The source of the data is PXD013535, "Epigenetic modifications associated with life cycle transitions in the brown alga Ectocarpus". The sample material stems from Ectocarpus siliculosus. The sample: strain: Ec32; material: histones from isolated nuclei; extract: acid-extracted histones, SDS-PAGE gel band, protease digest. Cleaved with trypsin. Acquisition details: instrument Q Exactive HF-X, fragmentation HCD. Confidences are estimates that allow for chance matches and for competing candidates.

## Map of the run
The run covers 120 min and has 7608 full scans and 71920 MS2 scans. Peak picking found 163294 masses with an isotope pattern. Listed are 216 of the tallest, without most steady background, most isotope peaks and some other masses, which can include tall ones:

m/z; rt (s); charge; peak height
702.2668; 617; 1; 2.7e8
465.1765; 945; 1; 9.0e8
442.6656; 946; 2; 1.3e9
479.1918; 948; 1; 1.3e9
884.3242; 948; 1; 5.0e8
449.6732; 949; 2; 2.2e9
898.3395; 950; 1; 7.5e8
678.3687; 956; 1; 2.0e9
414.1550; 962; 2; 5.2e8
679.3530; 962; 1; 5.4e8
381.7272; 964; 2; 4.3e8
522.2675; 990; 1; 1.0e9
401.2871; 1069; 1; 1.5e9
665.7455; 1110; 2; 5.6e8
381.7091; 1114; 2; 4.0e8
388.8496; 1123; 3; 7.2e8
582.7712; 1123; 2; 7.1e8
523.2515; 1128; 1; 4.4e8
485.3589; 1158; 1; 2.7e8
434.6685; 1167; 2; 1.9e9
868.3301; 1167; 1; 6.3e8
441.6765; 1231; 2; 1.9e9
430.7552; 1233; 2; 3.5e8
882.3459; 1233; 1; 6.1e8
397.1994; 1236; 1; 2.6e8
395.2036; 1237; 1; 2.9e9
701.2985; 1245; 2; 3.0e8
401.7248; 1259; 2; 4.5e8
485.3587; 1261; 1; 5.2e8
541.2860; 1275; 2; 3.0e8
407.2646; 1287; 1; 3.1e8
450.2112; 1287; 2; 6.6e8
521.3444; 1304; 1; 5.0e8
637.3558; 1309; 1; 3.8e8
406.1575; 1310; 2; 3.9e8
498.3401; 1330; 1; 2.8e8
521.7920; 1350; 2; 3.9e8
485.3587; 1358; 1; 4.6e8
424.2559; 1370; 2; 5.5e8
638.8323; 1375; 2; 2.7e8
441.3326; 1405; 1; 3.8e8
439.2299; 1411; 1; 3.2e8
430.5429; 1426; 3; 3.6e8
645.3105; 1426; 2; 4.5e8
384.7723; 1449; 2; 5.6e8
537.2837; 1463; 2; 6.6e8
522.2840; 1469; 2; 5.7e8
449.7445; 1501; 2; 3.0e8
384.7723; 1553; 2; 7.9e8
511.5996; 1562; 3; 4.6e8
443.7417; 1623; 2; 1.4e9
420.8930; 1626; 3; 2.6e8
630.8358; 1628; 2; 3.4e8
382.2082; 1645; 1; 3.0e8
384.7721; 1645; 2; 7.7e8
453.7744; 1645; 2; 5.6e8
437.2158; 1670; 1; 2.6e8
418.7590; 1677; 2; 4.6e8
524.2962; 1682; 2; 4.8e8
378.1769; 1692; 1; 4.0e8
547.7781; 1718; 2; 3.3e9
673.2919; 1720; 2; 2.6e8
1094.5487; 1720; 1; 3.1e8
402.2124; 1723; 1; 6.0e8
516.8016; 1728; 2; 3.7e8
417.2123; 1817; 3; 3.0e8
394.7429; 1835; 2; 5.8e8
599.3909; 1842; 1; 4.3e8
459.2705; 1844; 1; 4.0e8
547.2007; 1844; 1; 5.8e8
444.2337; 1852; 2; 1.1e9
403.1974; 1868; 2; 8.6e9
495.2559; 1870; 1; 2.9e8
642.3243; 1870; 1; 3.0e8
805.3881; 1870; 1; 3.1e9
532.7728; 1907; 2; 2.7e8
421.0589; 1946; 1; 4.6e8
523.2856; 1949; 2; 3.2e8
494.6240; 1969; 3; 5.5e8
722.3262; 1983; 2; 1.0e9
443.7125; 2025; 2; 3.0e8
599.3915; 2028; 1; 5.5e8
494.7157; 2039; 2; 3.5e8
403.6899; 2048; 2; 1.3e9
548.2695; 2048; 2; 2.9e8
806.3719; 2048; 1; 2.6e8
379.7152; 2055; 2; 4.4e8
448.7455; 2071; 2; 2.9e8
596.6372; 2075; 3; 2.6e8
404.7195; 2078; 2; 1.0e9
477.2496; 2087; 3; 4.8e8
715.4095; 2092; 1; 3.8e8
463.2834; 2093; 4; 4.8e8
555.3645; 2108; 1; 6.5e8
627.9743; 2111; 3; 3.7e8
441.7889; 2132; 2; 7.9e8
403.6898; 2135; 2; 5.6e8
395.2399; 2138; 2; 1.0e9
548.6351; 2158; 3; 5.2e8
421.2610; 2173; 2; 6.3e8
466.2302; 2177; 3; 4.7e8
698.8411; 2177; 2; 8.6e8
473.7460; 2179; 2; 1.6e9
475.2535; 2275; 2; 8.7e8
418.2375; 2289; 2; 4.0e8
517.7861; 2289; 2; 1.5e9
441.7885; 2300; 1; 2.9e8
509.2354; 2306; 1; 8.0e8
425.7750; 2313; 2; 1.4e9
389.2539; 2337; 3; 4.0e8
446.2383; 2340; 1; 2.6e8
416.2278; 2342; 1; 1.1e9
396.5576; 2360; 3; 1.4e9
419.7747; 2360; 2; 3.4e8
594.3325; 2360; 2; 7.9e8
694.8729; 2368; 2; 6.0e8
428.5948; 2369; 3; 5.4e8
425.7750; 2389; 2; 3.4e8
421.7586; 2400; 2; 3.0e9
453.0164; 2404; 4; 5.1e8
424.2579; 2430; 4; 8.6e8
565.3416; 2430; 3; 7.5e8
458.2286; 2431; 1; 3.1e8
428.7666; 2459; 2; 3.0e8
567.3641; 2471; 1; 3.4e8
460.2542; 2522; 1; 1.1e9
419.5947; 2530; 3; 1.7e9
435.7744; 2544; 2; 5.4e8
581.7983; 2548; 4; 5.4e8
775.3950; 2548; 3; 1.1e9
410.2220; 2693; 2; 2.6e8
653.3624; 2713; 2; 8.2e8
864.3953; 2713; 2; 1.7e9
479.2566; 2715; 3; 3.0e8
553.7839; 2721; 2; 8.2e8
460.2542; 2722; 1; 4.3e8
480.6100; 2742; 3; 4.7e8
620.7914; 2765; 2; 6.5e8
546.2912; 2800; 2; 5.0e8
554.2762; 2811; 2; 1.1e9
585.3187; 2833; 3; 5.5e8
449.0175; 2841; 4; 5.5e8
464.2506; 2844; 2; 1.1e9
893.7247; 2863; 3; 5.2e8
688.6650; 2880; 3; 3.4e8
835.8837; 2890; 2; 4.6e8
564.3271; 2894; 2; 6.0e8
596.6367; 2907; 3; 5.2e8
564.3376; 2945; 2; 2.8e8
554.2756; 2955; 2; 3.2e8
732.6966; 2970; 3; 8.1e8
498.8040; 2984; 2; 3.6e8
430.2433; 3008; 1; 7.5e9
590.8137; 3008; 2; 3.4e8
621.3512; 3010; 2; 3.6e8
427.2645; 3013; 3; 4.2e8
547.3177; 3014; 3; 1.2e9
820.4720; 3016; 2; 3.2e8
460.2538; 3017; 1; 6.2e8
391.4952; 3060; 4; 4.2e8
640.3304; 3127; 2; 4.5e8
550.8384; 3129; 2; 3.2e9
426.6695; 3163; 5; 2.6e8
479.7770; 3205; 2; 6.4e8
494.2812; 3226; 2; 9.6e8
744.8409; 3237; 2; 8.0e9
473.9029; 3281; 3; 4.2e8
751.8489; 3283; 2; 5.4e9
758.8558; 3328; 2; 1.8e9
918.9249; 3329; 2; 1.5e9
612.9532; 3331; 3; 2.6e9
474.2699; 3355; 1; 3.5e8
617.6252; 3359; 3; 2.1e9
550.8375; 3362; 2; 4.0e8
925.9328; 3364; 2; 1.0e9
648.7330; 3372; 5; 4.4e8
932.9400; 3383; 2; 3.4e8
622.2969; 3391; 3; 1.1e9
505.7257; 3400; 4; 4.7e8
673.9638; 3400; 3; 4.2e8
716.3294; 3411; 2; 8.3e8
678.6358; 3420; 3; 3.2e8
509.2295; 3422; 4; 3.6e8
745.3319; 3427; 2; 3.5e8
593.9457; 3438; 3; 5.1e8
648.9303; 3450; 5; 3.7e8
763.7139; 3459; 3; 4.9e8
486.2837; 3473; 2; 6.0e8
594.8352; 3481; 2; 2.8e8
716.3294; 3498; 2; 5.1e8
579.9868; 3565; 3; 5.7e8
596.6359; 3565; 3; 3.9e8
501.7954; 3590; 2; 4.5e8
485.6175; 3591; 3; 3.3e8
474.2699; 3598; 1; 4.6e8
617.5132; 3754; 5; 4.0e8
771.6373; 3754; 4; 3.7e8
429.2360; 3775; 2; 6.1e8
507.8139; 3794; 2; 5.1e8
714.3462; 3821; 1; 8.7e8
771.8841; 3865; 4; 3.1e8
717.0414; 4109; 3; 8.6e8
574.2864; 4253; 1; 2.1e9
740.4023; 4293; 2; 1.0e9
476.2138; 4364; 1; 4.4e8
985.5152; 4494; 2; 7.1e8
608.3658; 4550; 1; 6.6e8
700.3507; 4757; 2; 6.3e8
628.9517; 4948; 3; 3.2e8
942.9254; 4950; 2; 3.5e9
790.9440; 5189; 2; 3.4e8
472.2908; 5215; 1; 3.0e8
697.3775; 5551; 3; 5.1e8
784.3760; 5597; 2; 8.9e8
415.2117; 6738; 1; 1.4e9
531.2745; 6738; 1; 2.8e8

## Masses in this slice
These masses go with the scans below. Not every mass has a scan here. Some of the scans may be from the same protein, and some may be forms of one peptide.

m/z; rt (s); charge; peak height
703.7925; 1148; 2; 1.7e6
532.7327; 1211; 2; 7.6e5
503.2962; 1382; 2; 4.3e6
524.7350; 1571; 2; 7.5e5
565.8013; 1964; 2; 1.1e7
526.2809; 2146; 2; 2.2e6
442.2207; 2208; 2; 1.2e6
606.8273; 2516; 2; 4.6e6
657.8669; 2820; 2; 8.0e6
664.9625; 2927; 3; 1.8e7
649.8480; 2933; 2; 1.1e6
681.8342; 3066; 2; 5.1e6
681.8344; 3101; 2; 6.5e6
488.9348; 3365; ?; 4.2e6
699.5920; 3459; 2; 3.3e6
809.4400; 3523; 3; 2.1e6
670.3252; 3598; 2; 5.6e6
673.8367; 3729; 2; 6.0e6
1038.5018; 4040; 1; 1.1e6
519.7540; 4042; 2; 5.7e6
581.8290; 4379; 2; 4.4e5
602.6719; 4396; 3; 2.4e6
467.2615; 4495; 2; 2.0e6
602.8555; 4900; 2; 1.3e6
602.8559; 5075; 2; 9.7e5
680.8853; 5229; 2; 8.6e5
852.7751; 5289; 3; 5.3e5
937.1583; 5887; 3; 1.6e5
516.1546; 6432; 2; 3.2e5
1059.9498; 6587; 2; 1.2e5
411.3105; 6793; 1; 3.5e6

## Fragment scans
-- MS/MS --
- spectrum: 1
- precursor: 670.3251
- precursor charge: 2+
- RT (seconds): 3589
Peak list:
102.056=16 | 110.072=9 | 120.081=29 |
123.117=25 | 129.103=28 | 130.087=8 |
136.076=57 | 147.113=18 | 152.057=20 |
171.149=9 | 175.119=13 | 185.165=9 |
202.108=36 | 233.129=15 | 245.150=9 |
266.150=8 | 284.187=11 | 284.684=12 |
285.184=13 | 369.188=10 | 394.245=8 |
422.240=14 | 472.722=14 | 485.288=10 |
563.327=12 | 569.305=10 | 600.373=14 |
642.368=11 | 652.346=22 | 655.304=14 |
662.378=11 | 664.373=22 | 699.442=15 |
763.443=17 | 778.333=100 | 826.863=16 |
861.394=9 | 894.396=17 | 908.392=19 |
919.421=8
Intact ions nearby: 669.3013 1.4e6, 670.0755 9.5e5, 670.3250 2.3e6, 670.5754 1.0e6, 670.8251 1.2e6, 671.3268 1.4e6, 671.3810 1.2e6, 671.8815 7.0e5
Fragment ions: none
Sequence: unassigned

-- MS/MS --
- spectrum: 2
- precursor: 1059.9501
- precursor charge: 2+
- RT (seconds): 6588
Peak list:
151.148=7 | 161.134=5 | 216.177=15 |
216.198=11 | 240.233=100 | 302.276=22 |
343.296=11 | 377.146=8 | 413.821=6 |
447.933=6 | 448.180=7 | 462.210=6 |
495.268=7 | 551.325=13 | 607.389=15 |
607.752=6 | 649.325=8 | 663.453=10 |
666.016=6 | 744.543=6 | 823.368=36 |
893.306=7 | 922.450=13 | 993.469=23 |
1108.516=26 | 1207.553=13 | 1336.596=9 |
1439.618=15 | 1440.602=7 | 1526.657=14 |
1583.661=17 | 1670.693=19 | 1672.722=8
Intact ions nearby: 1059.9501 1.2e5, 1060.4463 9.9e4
Fragment ions: none
Sequence: unknown

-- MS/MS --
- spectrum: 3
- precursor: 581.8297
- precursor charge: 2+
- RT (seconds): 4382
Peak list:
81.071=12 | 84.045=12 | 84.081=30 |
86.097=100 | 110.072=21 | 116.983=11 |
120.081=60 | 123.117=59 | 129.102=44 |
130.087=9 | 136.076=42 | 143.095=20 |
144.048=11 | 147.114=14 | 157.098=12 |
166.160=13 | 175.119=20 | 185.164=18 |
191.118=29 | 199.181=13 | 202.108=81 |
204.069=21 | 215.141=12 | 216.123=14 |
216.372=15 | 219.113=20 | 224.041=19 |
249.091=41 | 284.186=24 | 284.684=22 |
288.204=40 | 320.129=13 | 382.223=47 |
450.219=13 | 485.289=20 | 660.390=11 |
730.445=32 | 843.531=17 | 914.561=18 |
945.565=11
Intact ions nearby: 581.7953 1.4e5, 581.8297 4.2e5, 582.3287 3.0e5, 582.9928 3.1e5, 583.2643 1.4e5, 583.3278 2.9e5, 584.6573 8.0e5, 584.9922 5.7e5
Fragment ions: 86.097 -> Imm-L/I; 249.091 -> b2; 288.204 -> y2; 730.445 -> y6; 175.119 -> y1; 914.561 -> y8; 843.531 -> y7; 320.129 -> b3
Sequence: M[Oxidation]TALTLLDLR
How sure: 99%
Protein: Hypothetical leucine rich repeat protein (Esi_0071_0038, D7G626)

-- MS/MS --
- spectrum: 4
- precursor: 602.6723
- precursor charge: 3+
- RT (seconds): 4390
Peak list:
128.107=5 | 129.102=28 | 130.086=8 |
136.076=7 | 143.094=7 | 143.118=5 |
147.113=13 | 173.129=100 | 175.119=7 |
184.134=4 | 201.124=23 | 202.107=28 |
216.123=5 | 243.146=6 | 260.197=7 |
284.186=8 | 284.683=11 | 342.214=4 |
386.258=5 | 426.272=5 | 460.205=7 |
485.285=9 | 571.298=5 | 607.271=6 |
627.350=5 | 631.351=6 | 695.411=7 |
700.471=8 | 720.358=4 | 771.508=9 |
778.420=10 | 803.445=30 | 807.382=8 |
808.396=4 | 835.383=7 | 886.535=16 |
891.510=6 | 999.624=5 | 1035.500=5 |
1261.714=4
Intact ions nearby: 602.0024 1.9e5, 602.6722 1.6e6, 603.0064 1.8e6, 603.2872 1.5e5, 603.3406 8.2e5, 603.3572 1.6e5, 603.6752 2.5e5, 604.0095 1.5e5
Fragment ions: 173.129 -> a2; 803.445 -> y14++; 129.102 -> y1-H2O; 201.124 -> b2; 886.535 -> y8; 147.113 -> y1; 771.508 -> y7; 807.382 -> b7; 700.471 -> y6; 130.086 -> y1-NH3; 460.205 -> internal SEKD; 695.411 -> y12++; 260.197 -> y2; 243.146 -> internal NK; 386.258 -> y7++; 1035.500 -> b9; 999.624 -> y9; 1261.714 -> y11; 342.214 -> internal VNK
Sequence: SISEKDFLDAVNKVIK
How sure: 99%
Protein: 26S proteasome regulatory ATPase subunit (Esi_0455_0003, D7G1P5)

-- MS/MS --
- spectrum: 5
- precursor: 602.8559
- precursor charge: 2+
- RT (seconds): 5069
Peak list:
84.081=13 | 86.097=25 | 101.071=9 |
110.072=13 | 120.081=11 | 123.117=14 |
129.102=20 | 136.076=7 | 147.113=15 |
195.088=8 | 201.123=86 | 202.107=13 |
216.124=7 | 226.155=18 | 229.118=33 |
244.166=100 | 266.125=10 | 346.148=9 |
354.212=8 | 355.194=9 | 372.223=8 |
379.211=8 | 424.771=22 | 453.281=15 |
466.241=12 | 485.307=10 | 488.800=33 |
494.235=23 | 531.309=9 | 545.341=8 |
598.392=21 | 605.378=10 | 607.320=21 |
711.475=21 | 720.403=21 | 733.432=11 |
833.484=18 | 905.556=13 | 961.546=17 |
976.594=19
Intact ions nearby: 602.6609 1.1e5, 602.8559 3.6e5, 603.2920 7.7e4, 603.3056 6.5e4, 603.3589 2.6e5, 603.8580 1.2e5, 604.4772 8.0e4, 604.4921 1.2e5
Fragment ions: 86.097 -> Imm-L/I; 494.235 -> y4; 720.403 -> y6; 598.392 -> b5; 607.320 -> y5; 711.475 -> b6; 833.484 -> y7; 120.081 -> Imm-F; 485.307 -> b4; 355.194 -> b3-NH3; 101.071 -> a1; 372.223 -> b3; 379.211 -> y3; 354.212 -> b3-H2O
Sequence: QK[Methyl]TLLLDFGR
How sure: 99%
Protein: DNA 3'-5' helicase (Esi_0075_0112, D7G6K8)

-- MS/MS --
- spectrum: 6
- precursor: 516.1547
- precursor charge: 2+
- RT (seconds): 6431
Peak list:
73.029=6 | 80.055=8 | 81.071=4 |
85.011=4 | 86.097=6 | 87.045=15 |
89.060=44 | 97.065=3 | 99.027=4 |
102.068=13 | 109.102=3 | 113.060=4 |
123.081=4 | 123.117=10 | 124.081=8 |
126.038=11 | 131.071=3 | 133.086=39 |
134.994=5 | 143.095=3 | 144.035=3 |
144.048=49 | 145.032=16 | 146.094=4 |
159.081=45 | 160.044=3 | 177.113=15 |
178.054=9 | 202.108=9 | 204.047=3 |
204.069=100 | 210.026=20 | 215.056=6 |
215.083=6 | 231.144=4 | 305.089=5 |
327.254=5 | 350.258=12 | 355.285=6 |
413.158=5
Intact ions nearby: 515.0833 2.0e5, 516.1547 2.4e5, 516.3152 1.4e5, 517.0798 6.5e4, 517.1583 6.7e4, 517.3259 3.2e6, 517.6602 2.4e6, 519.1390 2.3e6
Fragment ions: none
Sequence: no peptide assigned

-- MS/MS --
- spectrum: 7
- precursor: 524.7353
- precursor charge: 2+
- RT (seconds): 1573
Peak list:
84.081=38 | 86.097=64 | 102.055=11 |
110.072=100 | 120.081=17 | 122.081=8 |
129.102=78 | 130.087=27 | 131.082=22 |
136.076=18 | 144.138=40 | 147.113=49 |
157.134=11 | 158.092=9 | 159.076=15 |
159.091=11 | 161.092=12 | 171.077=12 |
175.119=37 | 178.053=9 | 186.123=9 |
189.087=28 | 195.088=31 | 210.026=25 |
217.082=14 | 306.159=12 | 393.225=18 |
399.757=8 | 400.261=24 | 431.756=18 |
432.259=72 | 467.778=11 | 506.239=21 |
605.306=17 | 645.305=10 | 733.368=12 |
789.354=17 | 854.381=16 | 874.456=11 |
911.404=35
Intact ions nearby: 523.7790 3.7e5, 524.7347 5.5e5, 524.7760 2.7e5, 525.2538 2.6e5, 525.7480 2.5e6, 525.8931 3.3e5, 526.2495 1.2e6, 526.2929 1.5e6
Fragment ions: 110.072 -> Imm-H; 175.119 -> y1; 911.404 -> y9; 195.088 -> b2; 393.225 -> y3; 120.081 -> Imm-F; 854.381 -> y8; 158.092 -> y1-NH3
Sequence: HGGGTMDAFR
How sure: 90%
Protein: Mitochondrial carrier protein (Esi_0132_0023, D8LEK6)

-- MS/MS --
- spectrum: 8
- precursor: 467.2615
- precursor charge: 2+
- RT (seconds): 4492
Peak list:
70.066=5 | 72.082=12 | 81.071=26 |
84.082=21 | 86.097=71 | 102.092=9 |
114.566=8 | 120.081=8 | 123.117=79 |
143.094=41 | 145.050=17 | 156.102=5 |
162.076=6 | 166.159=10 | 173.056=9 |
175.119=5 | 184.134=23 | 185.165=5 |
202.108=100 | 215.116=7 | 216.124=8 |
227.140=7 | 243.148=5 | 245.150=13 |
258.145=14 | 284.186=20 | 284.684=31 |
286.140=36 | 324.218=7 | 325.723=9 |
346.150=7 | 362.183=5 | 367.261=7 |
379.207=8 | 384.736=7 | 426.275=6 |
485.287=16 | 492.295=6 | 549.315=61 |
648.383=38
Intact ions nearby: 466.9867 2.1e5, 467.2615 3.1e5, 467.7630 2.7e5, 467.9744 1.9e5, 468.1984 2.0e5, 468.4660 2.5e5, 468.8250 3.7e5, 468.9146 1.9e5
Fragment ions: 86.097 -> Imm-L/I; 549.315 -> y5; 648.383 -> y6; 286.140 -> b3; 258.145 -> a3; 72.082 -> Imm-V; 173.056 -> b2; 120.081 -> Imm-F; 379.207 -> y3; 215.116 -> y2-NH3; 492.295 -> y4; 362.183 -> y3-NH3; 175.119 -> y1
Sequence: DGLVGLFGR
How sure: 99%
Protein: Mitochondrial carrier protein (Esi_0132_0023, D8LEK6)

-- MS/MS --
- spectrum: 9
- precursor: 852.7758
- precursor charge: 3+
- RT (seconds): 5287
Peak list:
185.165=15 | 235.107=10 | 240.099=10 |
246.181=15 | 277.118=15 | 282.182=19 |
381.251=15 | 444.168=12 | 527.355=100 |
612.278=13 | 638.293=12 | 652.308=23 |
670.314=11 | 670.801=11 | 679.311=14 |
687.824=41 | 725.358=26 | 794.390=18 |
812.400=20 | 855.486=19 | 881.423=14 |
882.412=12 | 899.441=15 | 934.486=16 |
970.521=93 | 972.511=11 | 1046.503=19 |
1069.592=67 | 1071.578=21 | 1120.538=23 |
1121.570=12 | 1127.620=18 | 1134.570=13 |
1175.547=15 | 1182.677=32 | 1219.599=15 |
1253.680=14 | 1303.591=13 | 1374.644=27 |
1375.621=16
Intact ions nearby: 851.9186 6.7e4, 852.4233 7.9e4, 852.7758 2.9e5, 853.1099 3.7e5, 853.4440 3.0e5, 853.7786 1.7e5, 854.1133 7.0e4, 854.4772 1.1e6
Fragment ions: 527.355 -> y5; 970.521 -> y9; 1069.592 -> y10; 687.824 -> b13++; 1182.677 -> y11; 1374.644 -> b13; 652.308 -> b12++; 812.400 -> b8; 855.486 -> y8; 282.182 -> internal PAL; 1046.503 -> b10; 794.390 -> b8-H2O; 246.181 -> y2; 1175.547 -> b11; 899.441 -> b9; 277.118 -> internal FE; 381.251 -> internal VPAL; 881.423 -> b9-H2O; 679.311 -> b13-NH3++; 1303.591 -> b12; 882.412 -> b9-NH3; 235.107 -> internal SF
Sequence: VHGFGNLSSFEQALVDDNVPALVK
How sure: 99%
Protein: Malate dehydrogenase (MDH4, D8LQM3)

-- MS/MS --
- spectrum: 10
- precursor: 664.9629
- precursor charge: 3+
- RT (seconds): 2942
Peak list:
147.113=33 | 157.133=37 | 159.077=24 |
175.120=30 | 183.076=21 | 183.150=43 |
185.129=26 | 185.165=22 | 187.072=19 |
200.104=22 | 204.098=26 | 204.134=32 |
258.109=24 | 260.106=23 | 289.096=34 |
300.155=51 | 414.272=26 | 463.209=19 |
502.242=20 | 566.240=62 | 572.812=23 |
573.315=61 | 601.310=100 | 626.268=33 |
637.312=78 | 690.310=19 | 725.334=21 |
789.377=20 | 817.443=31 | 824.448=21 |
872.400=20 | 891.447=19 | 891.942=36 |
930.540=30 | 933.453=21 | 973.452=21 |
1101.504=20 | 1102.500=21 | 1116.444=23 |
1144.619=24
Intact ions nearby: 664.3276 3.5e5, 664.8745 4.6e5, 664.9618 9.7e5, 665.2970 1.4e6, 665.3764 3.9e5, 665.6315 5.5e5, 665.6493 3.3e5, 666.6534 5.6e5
Fragment ions: none
Sequence: no reliable match

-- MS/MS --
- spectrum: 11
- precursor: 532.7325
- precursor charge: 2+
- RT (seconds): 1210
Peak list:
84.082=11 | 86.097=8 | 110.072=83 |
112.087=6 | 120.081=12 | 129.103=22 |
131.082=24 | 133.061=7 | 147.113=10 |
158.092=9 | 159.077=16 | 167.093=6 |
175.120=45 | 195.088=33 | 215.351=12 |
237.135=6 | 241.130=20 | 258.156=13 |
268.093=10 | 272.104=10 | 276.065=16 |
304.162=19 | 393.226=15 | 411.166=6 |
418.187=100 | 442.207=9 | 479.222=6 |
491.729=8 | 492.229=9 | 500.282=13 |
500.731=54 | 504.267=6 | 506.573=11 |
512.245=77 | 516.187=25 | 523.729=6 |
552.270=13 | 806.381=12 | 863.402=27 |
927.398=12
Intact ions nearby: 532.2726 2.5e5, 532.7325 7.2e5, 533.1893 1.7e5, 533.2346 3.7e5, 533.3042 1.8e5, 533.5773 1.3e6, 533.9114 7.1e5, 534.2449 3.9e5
Compared with scan 7, this peptide measures about 15.99 Da heavier. Recurring here: that scan's b2, y1 and y3. Shifted by that mass: that scan's y9 to 927.398.
Fragment ions: 110.072 -> Imm-H; 500.731 -> precursor-CH4SO++; 175.120 -> y1; 195.088 -> b2; 863.402 -> y9-CH4SO; 393.226 -> y3; 806.381 -> y8-CH4SO; 120.081 -> Imm-F; 927.398 -> y9; 158.092 -> y1-NH3; 112.087 -> Imm-R-NH3; 167.093 -> a2; 523.729 -> precursor-H2O++
Sequence: HGGGTM[Oxidation]DAFR
How sure: 90%
Protein: Mitochondrial carrier protein (Esi_0132_0023, D8LEK6)

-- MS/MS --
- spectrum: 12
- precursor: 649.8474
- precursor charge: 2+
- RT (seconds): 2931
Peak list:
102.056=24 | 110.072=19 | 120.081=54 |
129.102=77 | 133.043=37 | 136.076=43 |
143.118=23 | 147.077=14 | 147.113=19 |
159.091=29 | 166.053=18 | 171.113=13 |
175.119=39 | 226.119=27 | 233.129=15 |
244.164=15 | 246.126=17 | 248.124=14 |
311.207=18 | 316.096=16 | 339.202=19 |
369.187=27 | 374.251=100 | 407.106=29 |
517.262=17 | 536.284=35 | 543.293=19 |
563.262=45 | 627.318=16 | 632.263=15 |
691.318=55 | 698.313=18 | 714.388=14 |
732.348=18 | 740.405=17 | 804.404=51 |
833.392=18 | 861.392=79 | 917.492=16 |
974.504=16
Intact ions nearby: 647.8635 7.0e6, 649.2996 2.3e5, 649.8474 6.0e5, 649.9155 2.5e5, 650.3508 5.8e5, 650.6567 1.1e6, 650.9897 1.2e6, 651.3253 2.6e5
Fragment ions: 129.102 -> a2; 691.318 -> y6; 804.404 -> y7; 563.262 -> y5; 175.119 -> y1; 226.119 -> internal GPA; 339.202 -> internal GPAL; 543.293 -> y10++; 740.405 -> y7-CH4SO; 627.318 -> y6-CH4SO; 917.492 -> y8
Sequence: GVGPALIQGPM[Oxidation]SR
How sure: 99%
Protein: Mitochondrial carrier protein (Esi_0132_0023, D8LEK6)

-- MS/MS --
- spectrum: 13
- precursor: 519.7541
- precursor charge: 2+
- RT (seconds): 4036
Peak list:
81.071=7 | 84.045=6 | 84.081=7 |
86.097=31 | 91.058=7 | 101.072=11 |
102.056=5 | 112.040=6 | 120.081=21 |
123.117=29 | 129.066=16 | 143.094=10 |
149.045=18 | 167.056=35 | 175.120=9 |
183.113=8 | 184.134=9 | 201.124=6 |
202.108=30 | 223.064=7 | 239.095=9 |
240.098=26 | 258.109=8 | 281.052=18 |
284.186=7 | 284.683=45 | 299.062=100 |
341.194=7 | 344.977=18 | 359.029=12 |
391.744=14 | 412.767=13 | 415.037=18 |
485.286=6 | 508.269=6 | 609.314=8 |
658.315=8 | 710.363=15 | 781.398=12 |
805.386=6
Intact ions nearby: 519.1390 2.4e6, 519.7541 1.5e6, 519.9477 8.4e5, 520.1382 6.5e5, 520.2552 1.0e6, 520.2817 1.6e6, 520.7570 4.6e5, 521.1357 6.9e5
Fragment ions: 240.098 -> b2-H2O; 120.081 -> Imm-F; 710.363 -> y5; 781.398 -> y6; 101.072 -> Imm-Q; 175.120 -> y1; 258.109 -> b2; 609.314 -> y4; 508.269 -> y3; 84.045 -> Imm-Q-NH3; 102.056 -> a1
Sequence: [Acetyl]-SQATTFWR
How sure: 99%
Protein: Uncharacterized protein (Esi_0367_0013, D7FZG1)

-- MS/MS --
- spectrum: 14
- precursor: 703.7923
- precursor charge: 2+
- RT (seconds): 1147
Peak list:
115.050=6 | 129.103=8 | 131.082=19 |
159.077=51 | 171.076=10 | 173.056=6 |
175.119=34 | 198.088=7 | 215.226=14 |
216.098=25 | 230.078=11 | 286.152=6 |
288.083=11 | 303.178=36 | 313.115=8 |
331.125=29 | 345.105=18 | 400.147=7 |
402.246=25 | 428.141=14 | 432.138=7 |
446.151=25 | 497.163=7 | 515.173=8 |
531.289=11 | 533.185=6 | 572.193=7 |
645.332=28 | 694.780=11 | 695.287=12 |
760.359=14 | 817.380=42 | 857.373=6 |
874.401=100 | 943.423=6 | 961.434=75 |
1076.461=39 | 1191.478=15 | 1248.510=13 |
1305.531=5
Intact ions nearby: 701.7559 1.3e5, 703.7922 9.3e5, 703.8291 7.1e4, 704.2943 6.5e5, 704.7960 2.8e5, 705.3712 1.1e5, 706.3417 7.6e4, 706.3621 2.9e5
Fragment ions: 874.401 -> y8; 961.434 -> y9; 159.077 -> b2; 817.380 -> y7; 1076.461 -> y10; 303.178 -> y2; 175.119 -> y1; 331.125 -> b4; 645.332 -> y5; 446.151 -> b5; 216.098 -> b3; 402.246 -> y3; 131.082 -> a2; 345.105 -> internal GGDD; 1191.478 -> y11; 760.359 -> y6; 428.141 -> b5-H2O; 1248.510 -> y12; 230.078 -> internal DN; 531.289 -> y4; 288.083 -> internal GDD; 515.173 -> b6-H2O; 313.115 -> b4-H2O; 572.193 -> b7-H2O; 198.088 -> b3-H2O; 173.056 -> internal GD; 857.373 -> y8-NH3; 533.185 -> b6; 286.152 -> y2-NH3; 943.423 -> y9-H2O; 115.050 -> internal GG; 1305.531 -> y13
Sequence: TGGDDSGGDNEVQR
How sure: 99%
Protein: 26S proteasome regulatory ATPase subunit (Esi_0455_0003, D7G1P5)

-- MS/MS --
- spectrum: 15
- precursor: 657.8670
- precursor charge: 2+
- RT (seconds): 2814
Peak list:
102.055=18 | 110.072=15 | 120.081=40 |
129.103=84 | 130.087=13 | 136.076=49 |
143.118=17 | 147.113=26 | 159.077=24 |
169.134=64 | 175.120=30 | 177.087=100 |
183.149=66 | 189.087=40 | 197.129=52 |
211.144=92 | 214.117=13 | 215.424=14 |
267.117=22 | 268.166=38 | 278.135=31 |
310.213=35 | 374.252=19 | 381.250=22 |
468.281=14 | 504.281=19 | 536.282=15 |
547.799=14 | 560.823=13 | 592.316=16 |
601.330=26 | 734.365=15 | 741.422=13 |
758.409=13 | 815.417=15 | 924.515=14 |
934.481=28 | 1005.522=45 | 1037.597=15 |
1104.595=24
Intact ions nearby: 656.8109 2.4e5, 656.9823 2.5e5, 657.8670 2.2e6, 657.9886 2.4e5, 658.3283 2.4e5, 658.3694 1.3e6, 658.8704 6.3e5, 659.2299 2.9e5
Fragment ions: 177.087 -> y2; 211.144 -> b2; 183.149 -> a2; 169.134 -> internal PV-CO; 197.129 -> internal PV; 1005.522 -> y11; 189.087 -> internal TS; 268.166 -> internal PVA; 310.213 -> b3; 278.135 -> y3; 934.481 -> y10; 601.330 -> y13++; 159.077 -> y2-H2O; 1104.595 -> y12; 381.250 -> b4; 102.055 -> Imm-E; 592.316 -> y13-H2O++; 1037.597 -> b11; 734.365 -> y8; 468.281 -> b5; 560.823 -> b12-H2O++
Sequence: LPVASLKEAGATSA
How sure: 99%
Protein: Uncharacterized protein (Esi_0367_0013, D7FZG1)

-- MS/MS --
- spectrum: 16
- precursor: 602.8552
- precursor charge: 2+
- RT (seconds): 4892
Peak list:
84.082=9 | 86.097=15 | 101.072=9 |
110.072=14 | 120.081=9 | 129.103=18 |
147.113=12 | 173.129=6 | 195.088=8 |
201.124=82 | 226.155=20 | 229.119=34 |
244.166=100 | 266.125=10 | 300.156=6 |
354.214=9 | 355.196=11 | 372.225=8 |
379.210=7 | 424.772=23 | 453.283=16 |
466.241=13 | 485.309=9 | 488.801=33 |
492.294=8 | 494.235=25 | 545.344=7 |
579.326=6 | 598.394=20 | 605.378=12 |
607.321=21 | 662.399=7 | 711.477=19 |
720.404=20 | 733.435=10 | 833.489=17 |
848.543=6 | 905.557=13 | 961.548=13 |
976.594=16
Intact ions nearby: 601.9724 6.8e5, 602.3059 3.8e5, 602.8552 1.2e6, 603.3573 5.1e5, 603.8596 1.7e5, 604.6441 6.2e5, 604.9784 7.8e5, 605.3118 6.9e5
Same precursor as scan 5, but 3 min earlier. The peaks in common include that scan's b4, b5, b6, y3, y4, y5, y6 and y7.
Fragment ions: 494.235 -> y4; 607.321 -> y5; 598.394 -> b5; 720.404 -> y6; 711.477 -> b6; 833.489 -> y7; 86.097 -> Imm-L/I; 355.196 -> b3-NH3; 120.081 -> Imm-F; 101.072 -> a1; 485.309 -> b4; 354.214 -> b3-H2O; 372.225 -> b3; 379.210 -> y3
Sequence: QK[Methyl]TLLLDFGR
How sure: 99%
Protein: DNA 3'-5' helicase (Esi_0075_0112, D7G6K8)

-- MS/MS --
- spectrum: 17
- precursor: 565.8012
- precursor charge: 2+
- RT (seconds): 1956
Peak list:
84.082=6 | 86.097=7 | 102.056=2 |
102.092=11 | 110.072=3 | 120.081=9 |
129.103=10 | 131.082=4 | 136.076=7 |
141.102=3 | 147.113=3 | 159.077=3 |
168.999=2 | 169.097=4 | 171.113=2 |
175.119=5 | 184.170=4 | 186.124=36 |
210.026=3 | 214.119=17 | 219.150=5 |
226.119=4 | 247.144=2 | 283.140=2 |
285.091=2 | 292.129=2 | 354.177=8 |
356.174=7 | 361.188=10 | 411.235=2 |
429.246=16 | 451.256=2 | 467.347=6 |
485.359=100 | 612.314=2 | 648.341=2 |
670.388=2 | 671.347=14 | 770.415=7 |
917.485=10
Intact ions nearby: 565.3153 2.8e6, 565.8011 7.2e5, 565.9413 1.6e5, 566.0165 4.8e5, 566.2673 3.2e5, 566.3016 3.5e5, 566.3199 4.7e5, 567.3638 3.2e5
Fragment ions: 186.124 -> a2; 214.119 -> b2; 429.246 -> y4; 671.347 -> y7; 361.188 -> b3; 129.103 -> y1-H2O; 917.485 -> y9; 120.081 -> Imm-F; 354.177 -> internal QPQ; 770.415 -> y8; 84.082 -> Imm-K-NH3; 147.113 -> y1; 283.140 -> internal GQP; 411.235 -> y4-H2O
Sequence: NVFVGGQPQGK
How sure: 99%
Protein: Uncharacterized protein (Esi_0367_0013, D7FZG1)

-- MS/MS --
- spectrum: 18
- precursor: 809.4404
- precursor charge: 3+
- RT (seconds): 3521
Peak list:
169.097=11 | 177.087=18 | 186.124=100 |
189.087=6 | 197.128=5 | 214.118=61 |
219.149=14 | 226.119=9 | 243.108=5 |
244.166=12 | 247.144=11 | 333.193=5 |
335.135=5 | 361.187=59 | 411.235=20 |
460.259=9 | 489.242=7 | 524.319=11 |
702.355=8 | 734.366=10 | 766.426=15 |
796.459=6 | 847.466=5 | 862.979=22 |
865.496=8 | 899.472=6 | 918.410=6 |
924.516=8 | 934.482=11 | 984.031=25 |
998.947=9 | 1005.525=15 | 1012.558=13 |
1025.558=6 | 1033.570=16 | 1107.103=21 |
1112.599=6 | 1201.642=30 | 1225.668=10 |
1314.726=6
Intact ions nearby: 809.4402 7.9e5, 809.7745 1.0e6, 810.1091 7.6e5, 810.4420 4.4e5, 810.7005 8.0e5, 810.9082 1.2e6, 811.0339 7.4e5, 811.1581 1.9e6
Compared with scan 15, the neutral mass is about 1111.58 Da heavier. The peaks in common include that scan's y2, y8, y10 and y11.
Fragment ions: 186.124 -> a2; 214.118 -> b2; 361.187 -> b3; 1201.642 -> y13; 984.031 -> y21++; 862.979 -> y18++; 1107.103 -> y23++; 411.235 -> internal PQGK; 177.087 -> y2; 1033.570 -> y22++; 1005.525 -> y11; 219.149 -> internal VF-CO; 524.319 -> internal PQGKL; 934.482 -> y10; 247.144 -> internal VF; 1225.668 -> b12; 734.366 -> y8; 226.119 -> internal QP; 460.259 -> b4; 702.355 -> b7; 1314.726 -> y14; 189.087 -> internal TS; 197.128 -> internal PV; 243.108 -> internal GGQ; 333.193 -> a3
Sequence: NVFVGGQPQGKLPVASLKEAGATSA
How sure: 90%
Protein: Uncharacterized protein (Esi_0367_0013, D7FZG1)

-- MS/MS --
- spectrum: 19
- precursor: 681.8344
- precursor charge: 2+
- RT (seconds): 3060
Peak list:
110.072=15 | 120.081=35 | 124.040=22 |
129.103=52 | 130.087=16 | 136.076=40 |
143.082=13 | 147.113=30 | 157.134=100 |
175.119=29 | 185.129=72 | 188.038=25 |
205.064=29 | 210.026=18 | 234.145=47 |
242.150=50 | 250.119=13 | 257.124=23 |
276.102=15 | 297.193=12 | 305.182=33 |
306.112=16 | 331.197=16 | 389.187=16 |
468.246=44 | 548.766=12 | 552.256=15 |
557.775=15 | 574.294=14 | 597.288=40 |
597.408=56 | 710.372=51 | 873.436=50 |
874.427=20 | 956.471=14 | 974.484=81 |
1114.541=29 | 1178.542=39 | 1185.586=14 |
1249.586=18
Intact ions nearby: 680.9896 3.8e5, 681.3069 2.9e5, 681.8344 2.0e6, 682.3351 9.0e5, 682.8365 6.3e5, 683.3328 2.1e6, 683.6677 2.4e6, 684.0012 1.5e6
Fragment ions: 157.134 -> a2; 974.484 -> y8; 185.129 -> b2; 129.103 -> y1-H2O; 710.372 -> y6; 873.436 -> y7; 242.150 -> b3; 234.145 -> y2; 468.246 -> y4; 136.076 -> Imm-Y; 597.288 -> y5; 1178.542 -> y10; 305.182 -> y3; 147.113 -> y1; 1114.541 -> y10-CH4SO; 205.064 -> internal GM[Oxidation]; 1249.586 -> y11; 306.112 -> internal GM[Oxidation]T; 130.087 -> y1-NH3; 389.187 -> b4; 276.102 -> internal AGM[Oxidation]; 552.256 -> y9-H2O++; 1185.586 -> y11-CH4SO; 956.471 -> y8-H2O
Sequence: LAGM[Oxidation]TYLEYASK
How sure: 99%
Protein: Uncharacterized protein (Esi_0367_0013, D7FZG1)

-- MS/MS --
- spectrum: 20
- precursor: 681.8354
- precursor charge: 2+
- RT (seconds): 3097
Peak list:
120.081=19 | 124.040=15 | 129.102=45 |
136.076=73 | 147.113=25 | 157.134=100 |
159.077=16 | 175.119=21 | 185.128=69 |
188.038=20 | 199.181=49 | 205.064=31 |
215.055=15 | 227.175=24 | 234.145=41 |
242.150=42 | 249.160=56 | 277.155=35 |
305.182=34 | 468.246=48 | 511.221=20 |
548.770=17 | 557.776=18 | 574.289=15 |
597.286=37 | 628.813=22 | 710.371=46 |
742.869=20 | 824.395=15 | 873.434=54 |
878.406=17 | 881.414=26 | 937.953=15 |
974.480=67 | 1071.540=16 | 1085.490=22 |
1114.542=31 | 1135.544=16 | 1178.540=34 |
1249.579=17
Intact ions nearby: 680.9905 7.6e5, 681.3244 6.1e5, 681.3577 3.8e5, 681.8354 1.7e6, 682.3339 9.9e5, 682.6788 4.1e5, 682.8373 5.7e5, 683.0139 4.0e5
Same precursor as scan 19. The peaks in common include that scan's y3, y4, y5, y6, y7, y8, y10 and y11.
Fragment ions: 157.134 -> a2; 136.076 -> Imm-Y; 185.128 -> b2; 974.480 -> y8; 249.160 -> internal YL-CO; 873.434 -> y7; 468.246 -> y4; 710.371 -> y6; 129.102 -> y1-H2O; 242.150 -> b3; 234.145 -> y2; 597.286 -> y5; 277.155 -> internal YL; 305.182 -> y3; 1178.540 -> y10; 1114.542 -> y10-CH4SO; 205.064 -> internal GM[Oxidation]; 147.113 -> y1; 1249.579 -> y11; 159.077 -> internal AS
Sequence: LAGM[Oxidation]TYLEYASK
How sure: 99%
Protein: Uncharacterized protein (Esi_0367_0013, D7FZG1)

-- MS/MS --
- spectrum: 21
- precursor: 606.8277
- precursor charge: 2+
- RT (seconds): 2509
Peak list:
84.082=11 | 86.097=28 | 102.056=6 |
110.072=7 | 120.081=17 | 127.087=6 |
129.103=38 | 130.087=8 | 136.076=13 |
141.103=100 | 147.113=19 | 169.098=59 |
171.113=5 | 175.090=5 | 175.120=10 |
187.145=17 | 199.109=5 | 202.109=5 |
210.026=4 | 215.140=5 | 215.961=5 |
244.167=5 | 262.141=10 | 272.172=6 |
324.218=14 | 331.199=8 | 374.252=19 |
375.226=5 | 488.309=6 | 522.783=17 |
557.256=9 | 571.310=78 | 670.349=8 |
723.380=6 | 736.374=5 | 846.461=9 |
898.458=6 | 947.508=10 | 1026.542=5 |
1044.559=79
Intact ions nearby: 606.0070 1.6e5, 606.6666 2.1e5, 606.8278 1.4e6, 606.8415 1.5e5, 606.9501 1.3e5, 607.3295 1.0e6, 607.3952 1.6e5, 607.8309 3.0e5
Fragment ions: 141.103 -> a2; 1044.559 -> y9; 571.310 -> y10++; 169.098 -> b2; 129.103 -> y1-H2O; 86.097 -> Imm-L/I; 147.113 -> y1; 522.783 -> y9++; 84.082 -> Imm-K-NH3; 947.508 -> y8; 262.141 -> y2; 846.461 -> y7; 557.256 -> internal PTTQE; 130.087 -> y1-NH3; 102.056 -> Imm-E; 488.309 -> y4; 199.109 -> internal PT; 375.226 -> y3; 171.113 -> internal PT-CO; 1026.542 -> y9-H2O
Sequence: APPTTQEILDK
How sure: 99%
Protein: Mitochondrial carrier protein (Esi_0132_0023, D8LEK6)

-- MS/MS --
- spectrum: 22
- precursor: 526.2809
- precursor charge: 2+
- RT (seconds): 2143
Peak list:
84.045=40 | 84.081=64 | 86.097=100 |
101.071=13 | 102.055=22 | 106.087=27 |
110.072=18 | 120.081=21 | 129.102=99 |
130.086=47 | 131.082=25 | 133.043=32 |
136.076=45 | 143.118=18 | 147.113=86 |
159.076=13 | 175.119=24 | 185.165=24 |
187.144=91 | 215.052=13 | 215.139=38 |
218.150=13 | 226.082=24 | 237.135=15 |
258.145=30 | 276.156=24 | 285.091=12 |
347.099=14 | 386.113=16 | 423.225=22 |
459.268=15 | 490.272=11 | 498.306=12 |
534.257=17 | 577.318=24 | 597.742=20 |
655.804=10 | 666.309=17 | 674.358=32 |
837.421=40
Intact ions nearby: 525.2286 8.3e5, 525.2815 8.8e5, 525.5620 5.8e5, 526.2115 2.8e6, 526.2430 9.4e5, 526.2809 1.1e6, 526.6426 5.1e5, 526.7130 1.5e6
Fragment ions: 86.097 -> Imm-L/I; 187.144 -> a2; 136.076 -> Imm-Y; 84.045 -> Imm-Q-NH3; 837.421 -> y8; 215.139 -> b2; 674.358 -> y7; 175.119 -> y1; 459.268 -> y5; 101.071 -> Imm-Q
Sequence: TLYSQGGIGR
How sure: 90%
Protein: Mitochondrial carrier protein (Esi_0132_0023, D8LEK6)

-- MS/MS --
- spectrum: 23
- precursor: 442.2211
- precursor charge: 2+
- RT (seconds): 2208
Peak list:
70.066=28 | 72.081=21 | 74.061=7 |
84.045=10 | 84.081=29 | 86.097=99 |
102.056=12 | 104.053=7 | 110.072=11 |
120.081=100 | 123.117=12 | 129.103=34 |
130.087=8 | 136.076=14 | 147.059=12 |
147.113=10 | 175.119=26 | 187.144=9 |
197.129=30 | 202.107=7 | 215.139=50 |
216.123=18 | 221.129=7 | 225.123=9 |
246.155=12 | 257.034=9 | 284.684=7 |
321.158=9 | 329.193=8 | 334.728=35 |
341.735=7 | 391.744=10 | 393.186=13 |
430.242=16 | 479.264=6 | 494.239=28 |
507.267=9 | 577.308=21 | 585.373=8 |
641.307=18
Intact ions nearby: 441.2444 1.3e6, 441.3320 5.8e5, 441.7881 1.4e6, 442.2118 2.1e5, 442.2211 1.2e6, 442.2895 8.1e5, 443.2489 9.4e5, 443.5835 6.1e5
Fragment ions: 120.081 -> Imm-F; 86.097 -> Imm-L/I; 215.139 -> a2; 494.239 -> y4; 175.119 -> y1; 577.308 -> y5-CH4SO; 641.307 -> y5; 430.242 -> y4-CH4SO; 393.186 -> y3; 246.155 -> y2; 102.056 -> a1; 84.045 -> Imm-E-H2O; 225.123 -> b2-H2O; 321.158 -> y5++; 329.193 -> y3-CH4SO; 104.053 -> Imm-M; 74.061 -> Imm-T
Sequence: ELFTM[Oxidation]AR
How sure: 90%
Protein: 26S proteasome regulatory ATPase subunit (Esi_0455_0003, D7G1P5)

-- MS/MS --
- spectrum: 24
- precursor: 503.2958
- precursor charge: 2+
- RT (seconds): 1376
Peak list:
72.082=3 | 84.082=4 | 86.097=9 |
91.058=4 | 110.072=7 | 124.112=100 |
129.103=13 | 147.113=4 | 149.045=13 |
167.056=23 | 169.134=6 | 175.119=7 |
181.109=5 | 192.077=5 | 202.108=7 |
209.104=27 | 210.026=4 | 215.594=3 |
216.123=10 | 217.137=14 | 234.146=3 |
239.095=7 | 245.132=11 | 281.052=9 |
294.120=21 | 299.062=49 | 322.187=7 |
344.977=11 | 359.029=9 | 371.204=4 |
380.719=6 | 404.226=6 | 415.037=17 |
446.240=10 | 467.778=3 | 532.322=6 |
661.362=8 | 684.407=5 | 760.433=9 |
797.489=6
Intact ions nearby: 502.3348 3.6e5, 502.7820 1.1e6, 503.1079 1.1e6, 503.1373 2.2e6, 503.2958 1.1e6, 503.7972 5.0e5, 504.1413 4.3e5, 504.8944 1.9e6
Fragment ions: 209.104 -> b2; 129.103 -> y1-H2O; 86.097 -> Imm-L/I; 322.187 -> b3; 110.072 -> Imm-H; 797.489 -> y7; 684.407 -> y6; 181.109 -> a2; 84.082 -> Imm-K-NH3; 371.204 -> y3; 147.113 -> y1; 467.778 -> y8++; 234.146 -> y2
Sequence: AHILSIHSK
How sure: 99%
Protein: 26S proteasome regulatory ATPase subunit (Esi_0455_0003, D7G1P5)
Probably mixed in: IMVEKATGR (2+, m/z 502.78): 175.119 -> y1; 245.132 -> b2; 404.226 -> y4; 532.322 -> y5; 661.362 -> y6; 760.433 -> y7

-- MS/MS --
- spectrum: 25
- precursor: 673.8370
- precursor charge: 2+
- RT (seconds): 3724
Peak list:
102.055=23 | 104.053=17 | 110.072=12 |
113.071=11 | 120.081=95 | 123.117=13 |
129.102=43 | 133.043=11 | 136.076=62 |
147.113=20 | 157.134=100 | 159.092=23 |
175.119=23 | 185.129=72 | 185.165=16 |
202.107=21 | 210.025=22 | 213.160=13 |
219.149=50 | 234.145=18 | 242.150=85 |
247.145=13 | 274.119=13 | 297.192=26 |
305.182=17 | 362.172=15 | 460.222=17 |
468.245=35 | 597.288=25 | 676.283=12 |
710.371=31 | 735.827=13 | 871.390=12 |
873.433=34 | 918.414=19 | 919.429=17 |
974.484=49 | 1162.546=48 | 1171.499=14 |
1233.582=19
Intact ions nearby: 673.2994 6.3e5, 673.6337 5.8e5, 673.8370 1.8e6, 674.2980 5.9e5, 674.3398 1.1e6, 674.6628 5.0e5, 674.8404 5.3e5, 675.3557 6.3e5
Relative to scan 19, this peptide measures about 15.99 Da lighter. Recurring here: that scan's y1, y2, y3, y4, y5, y6, y7 and y8. Moved by the same mass: that scan's y10 to 1162.546, y11 to 1233.582.
Fragment ions: 157.134 -> a2; 242.150 -> b3; 185.129 -> b2; 136.076 -> Imm-Y; 974.484 -> y8; 1162.546 -> y10; 129.102 -> y1-H2O; 468.245 -> y4; 873.433 -> y7; 710.371 -> y6; 597.288 -> y5; 102.055 -> Imm-E; 147.113 -> y1; 1233.582 -> y11; 234.145 -> y2; 305.182 -> y3; 104.053 -> Imm-M
Sequence: LAGMTYLEYASK
How sure: 99%
Protein: Uncharacterized protein (Esi_0367_0013, D7FZG1)

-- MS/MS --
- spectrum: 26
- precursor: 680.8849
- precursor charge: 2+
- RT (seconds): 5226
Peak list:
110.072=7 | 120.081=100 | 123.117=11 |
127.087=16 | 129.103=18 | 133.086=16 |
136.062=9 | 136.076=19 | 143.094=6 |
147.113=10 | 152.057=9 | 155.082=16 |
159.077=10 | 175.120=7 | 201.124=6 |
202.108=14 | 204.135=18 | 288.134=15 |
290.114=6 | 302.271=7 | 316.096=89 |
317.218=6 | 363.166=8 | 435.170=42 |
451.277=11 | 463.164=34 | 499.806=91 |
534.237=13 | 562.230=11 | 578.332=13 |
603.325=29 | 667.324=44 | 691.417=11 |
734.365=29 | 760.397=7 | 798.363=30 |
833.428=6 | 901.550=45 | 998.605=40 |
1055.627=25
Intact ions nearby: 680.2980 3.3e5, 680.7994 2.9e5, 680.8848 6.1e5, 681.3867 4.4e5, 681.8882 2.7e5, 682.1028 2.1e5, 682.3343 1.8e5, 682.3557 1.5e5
Fragment ions: 120.081 -> Imm-F; 499.806 -> y9++; 901.550 -> y8; 998.605 -> y9; 1055.627 -> y10; 204.135 -> y2; 129.103 -> y1-H2O; 155.082 -> internal GP; 127.087 -> internal GP-CO; 288.134 -> b3-H2O; 578.332 -> y5; 451.277 -> y8++; 691.417 -> y6; 147.113 -> y1; 159.077 -> b2; 363.166 -> b4; 317.218 -> y3
Sequence: ASFGPPLINFLGK
How sure: 99%
Protein: Plastid lipid-associated protein/fibrillin conserved domain-containing protein (Esi_0008_0246, D7G781)

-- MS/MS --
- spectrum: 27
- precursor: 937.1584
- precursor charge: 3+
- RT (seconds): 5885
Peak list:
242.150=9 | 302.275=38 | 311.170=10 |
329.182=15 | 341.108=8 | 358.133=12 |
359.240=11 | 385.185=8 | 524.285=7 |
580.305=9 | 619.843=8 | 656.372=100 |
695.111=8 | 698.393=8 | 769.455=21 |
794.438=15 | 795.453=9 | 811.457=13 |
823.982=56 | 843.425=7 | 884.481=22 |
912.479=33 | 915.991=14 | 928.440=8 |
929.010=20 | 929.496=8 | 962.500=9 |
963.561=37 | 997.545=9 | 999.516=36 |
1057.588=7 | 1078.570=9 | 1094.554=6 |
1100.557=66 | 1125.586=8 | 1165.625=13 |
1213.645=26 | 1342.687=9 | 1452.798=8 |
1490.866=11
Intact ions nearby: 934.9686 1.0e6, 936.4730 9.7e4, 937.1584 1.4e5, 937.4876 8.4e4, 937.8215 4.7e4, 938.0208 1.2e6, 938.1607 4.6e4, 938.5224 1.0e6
Fragment ions: 656.372 -> y6; 1100.557 -> y10; 999.516 -> y9; 1213.645 -> y11; 884.481 -> y8; 769.455 -> y7; 794.438 -> b7-NH3; 329.182 -> b3; 811.457 -> b7; 358.133 -> internal QDN; 359.240 -> y3; 311.170 -> b3-H2O; 997.545 -> b8; 242.150 -> internal LQ
Sequence: LTNLQQLWLQDNQLTDDIPAELAR as its M+1 isotope
How sure: 90%
Protein: Hypothetical leucine rich repeat protein (Esi_0071_0038, D7G626)

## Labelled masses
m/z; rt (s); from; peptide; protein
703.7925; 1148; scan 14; TGGDDSGGDNEVQR; 26S proteasome regulatory ATPase subunit (D7G1P5)
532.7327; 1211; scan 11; HGGGTM[Oxidation]DAFR; Mitochondrial carrier protein (D8LEK6)
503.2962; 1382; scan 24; AHILSIHSK; 26S proteasome regulatory ATPase subunit (D7G1P5)
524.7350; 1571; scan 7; HGGGTMDAFR; Mitochondrial carrier protein (D8LEK6)
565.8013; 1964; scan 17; NVFVGGQPQGK; Uncharacterized protein (D7FZG1)
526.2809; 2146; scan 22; TLYSQGGIGR; Mitochondrial carrier protein (D8LEK6)
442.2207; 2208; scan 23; ELFTM[Oxidation]AR; 26S proteasome regulatory ATPase subunit (D7G1P5)
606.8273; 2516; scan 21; APPTTQEILDK; Mitochondrial carrier protein (D8LEK6)
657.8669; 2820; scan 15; LPVASLKEAGATSA; Uncharacterized protein (D7FZG1)
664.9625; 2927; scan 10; unlabelled; -
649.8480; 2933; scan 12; GVGPALIQGPM[Oxidation]SR; Mitochondrial carrier protein (D8LEK6)
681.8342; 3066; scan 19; LAGM[Oxidation]TYLEYASK; Uncharacterized protein (D7FZG1)
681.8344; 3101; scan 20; LAGM[Oxidation]TYLEYASK; Uncharacterized protein (D7FZG1)
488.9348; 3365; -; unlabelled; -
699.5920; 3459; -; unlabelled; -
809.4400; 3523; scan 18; NVFVGGQPQGKLPVASLKEAGATSA; Uncharacterized protein (D7FZG1)
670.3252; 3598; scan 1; unlabelled; -
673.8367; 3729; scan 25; LAGMTYLEYASK; Uncharacterized protein (D7FZG1)
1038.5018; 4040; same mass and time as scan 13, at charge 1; [Acetyl]-SQATTFWR; Uncharacterized protein (D7FZG1)
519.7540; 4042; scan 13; [Acetyl]-SQATTFWR; Uncharacterized protein (D7FZG1)
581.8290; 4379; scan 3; M[Oxidation]TALTLLDLR; Hypothetical leucine rich repeat protein (D7G626)
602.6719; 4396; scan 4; SISEKDFLDAVNKVIK; 26S proteasome regulatory ATPase subunit (D7G1P5)
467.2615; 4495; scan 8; DGLVGLFGR; Mitochondrial carrier protein (D8LEK6)
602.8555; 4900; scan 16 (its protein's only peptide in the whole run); QK[Methyl]TLLLDFGR; DNA 3'-5' helicase (D7G6K8) (rests on one peptide)
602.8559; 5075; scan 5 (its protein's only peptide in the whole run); QK[Methyl]TLLLDFGR; DNA 3'-5' helicase (D7G6K8) (rests on one peptide)
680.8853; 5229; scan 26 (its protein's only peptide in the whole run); ASFGPPLINFLGK; Plastid lipid-associated protein/fibrillin conserved domain-containing protein (D7G781) (rests on one peptide)
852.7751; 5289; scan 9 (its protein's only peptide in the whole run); VHGFGNLSSFEQALVDDNVPALVK; MDH4 (rests on one peptide)
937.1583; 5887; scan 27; LTNLQQLWLQDNQLTDDIPAELAR as its M+1 isotope; Hypothetical leucine rich repeat protein (D7G626)
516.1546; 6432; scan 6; unlabelled; -
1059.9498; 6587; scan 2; unlabelled; -
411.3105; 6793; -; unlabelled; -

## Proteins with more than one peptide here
- Scans 3 and 27: 2 peptides of Hypothetical leucine rich repeat protein (Esi_0071_0038, D7G626). These scans cover residues 574-583 and 598-621 of its 915 residues.
- Scans 4, 14, 23 and 24: 4 peptides of 26S proteasome regulatory ATPase subunit (Esi_0455_0003, D7G1P5). These scans cover residues 4-10, 30-43, 98-106 and 149-164 of its 179 residues.
- Scans 7, 8, 11, 12, 21 and 22: 5 peptides of Mitochondrial carrier protein (Esi_0132_0023, D8LEK6). These scans cover residues 8-18, 54-73, 77-89 and 252-260 of its 320 residues.
- Scans 13, 15, 17, 18, 19, 20 and 25: 5 peptides of Uncharacterized protein (Esi_0367_0013, D7FZG1). These scans cover residues 2-21 and 49-73 of its 73 residues.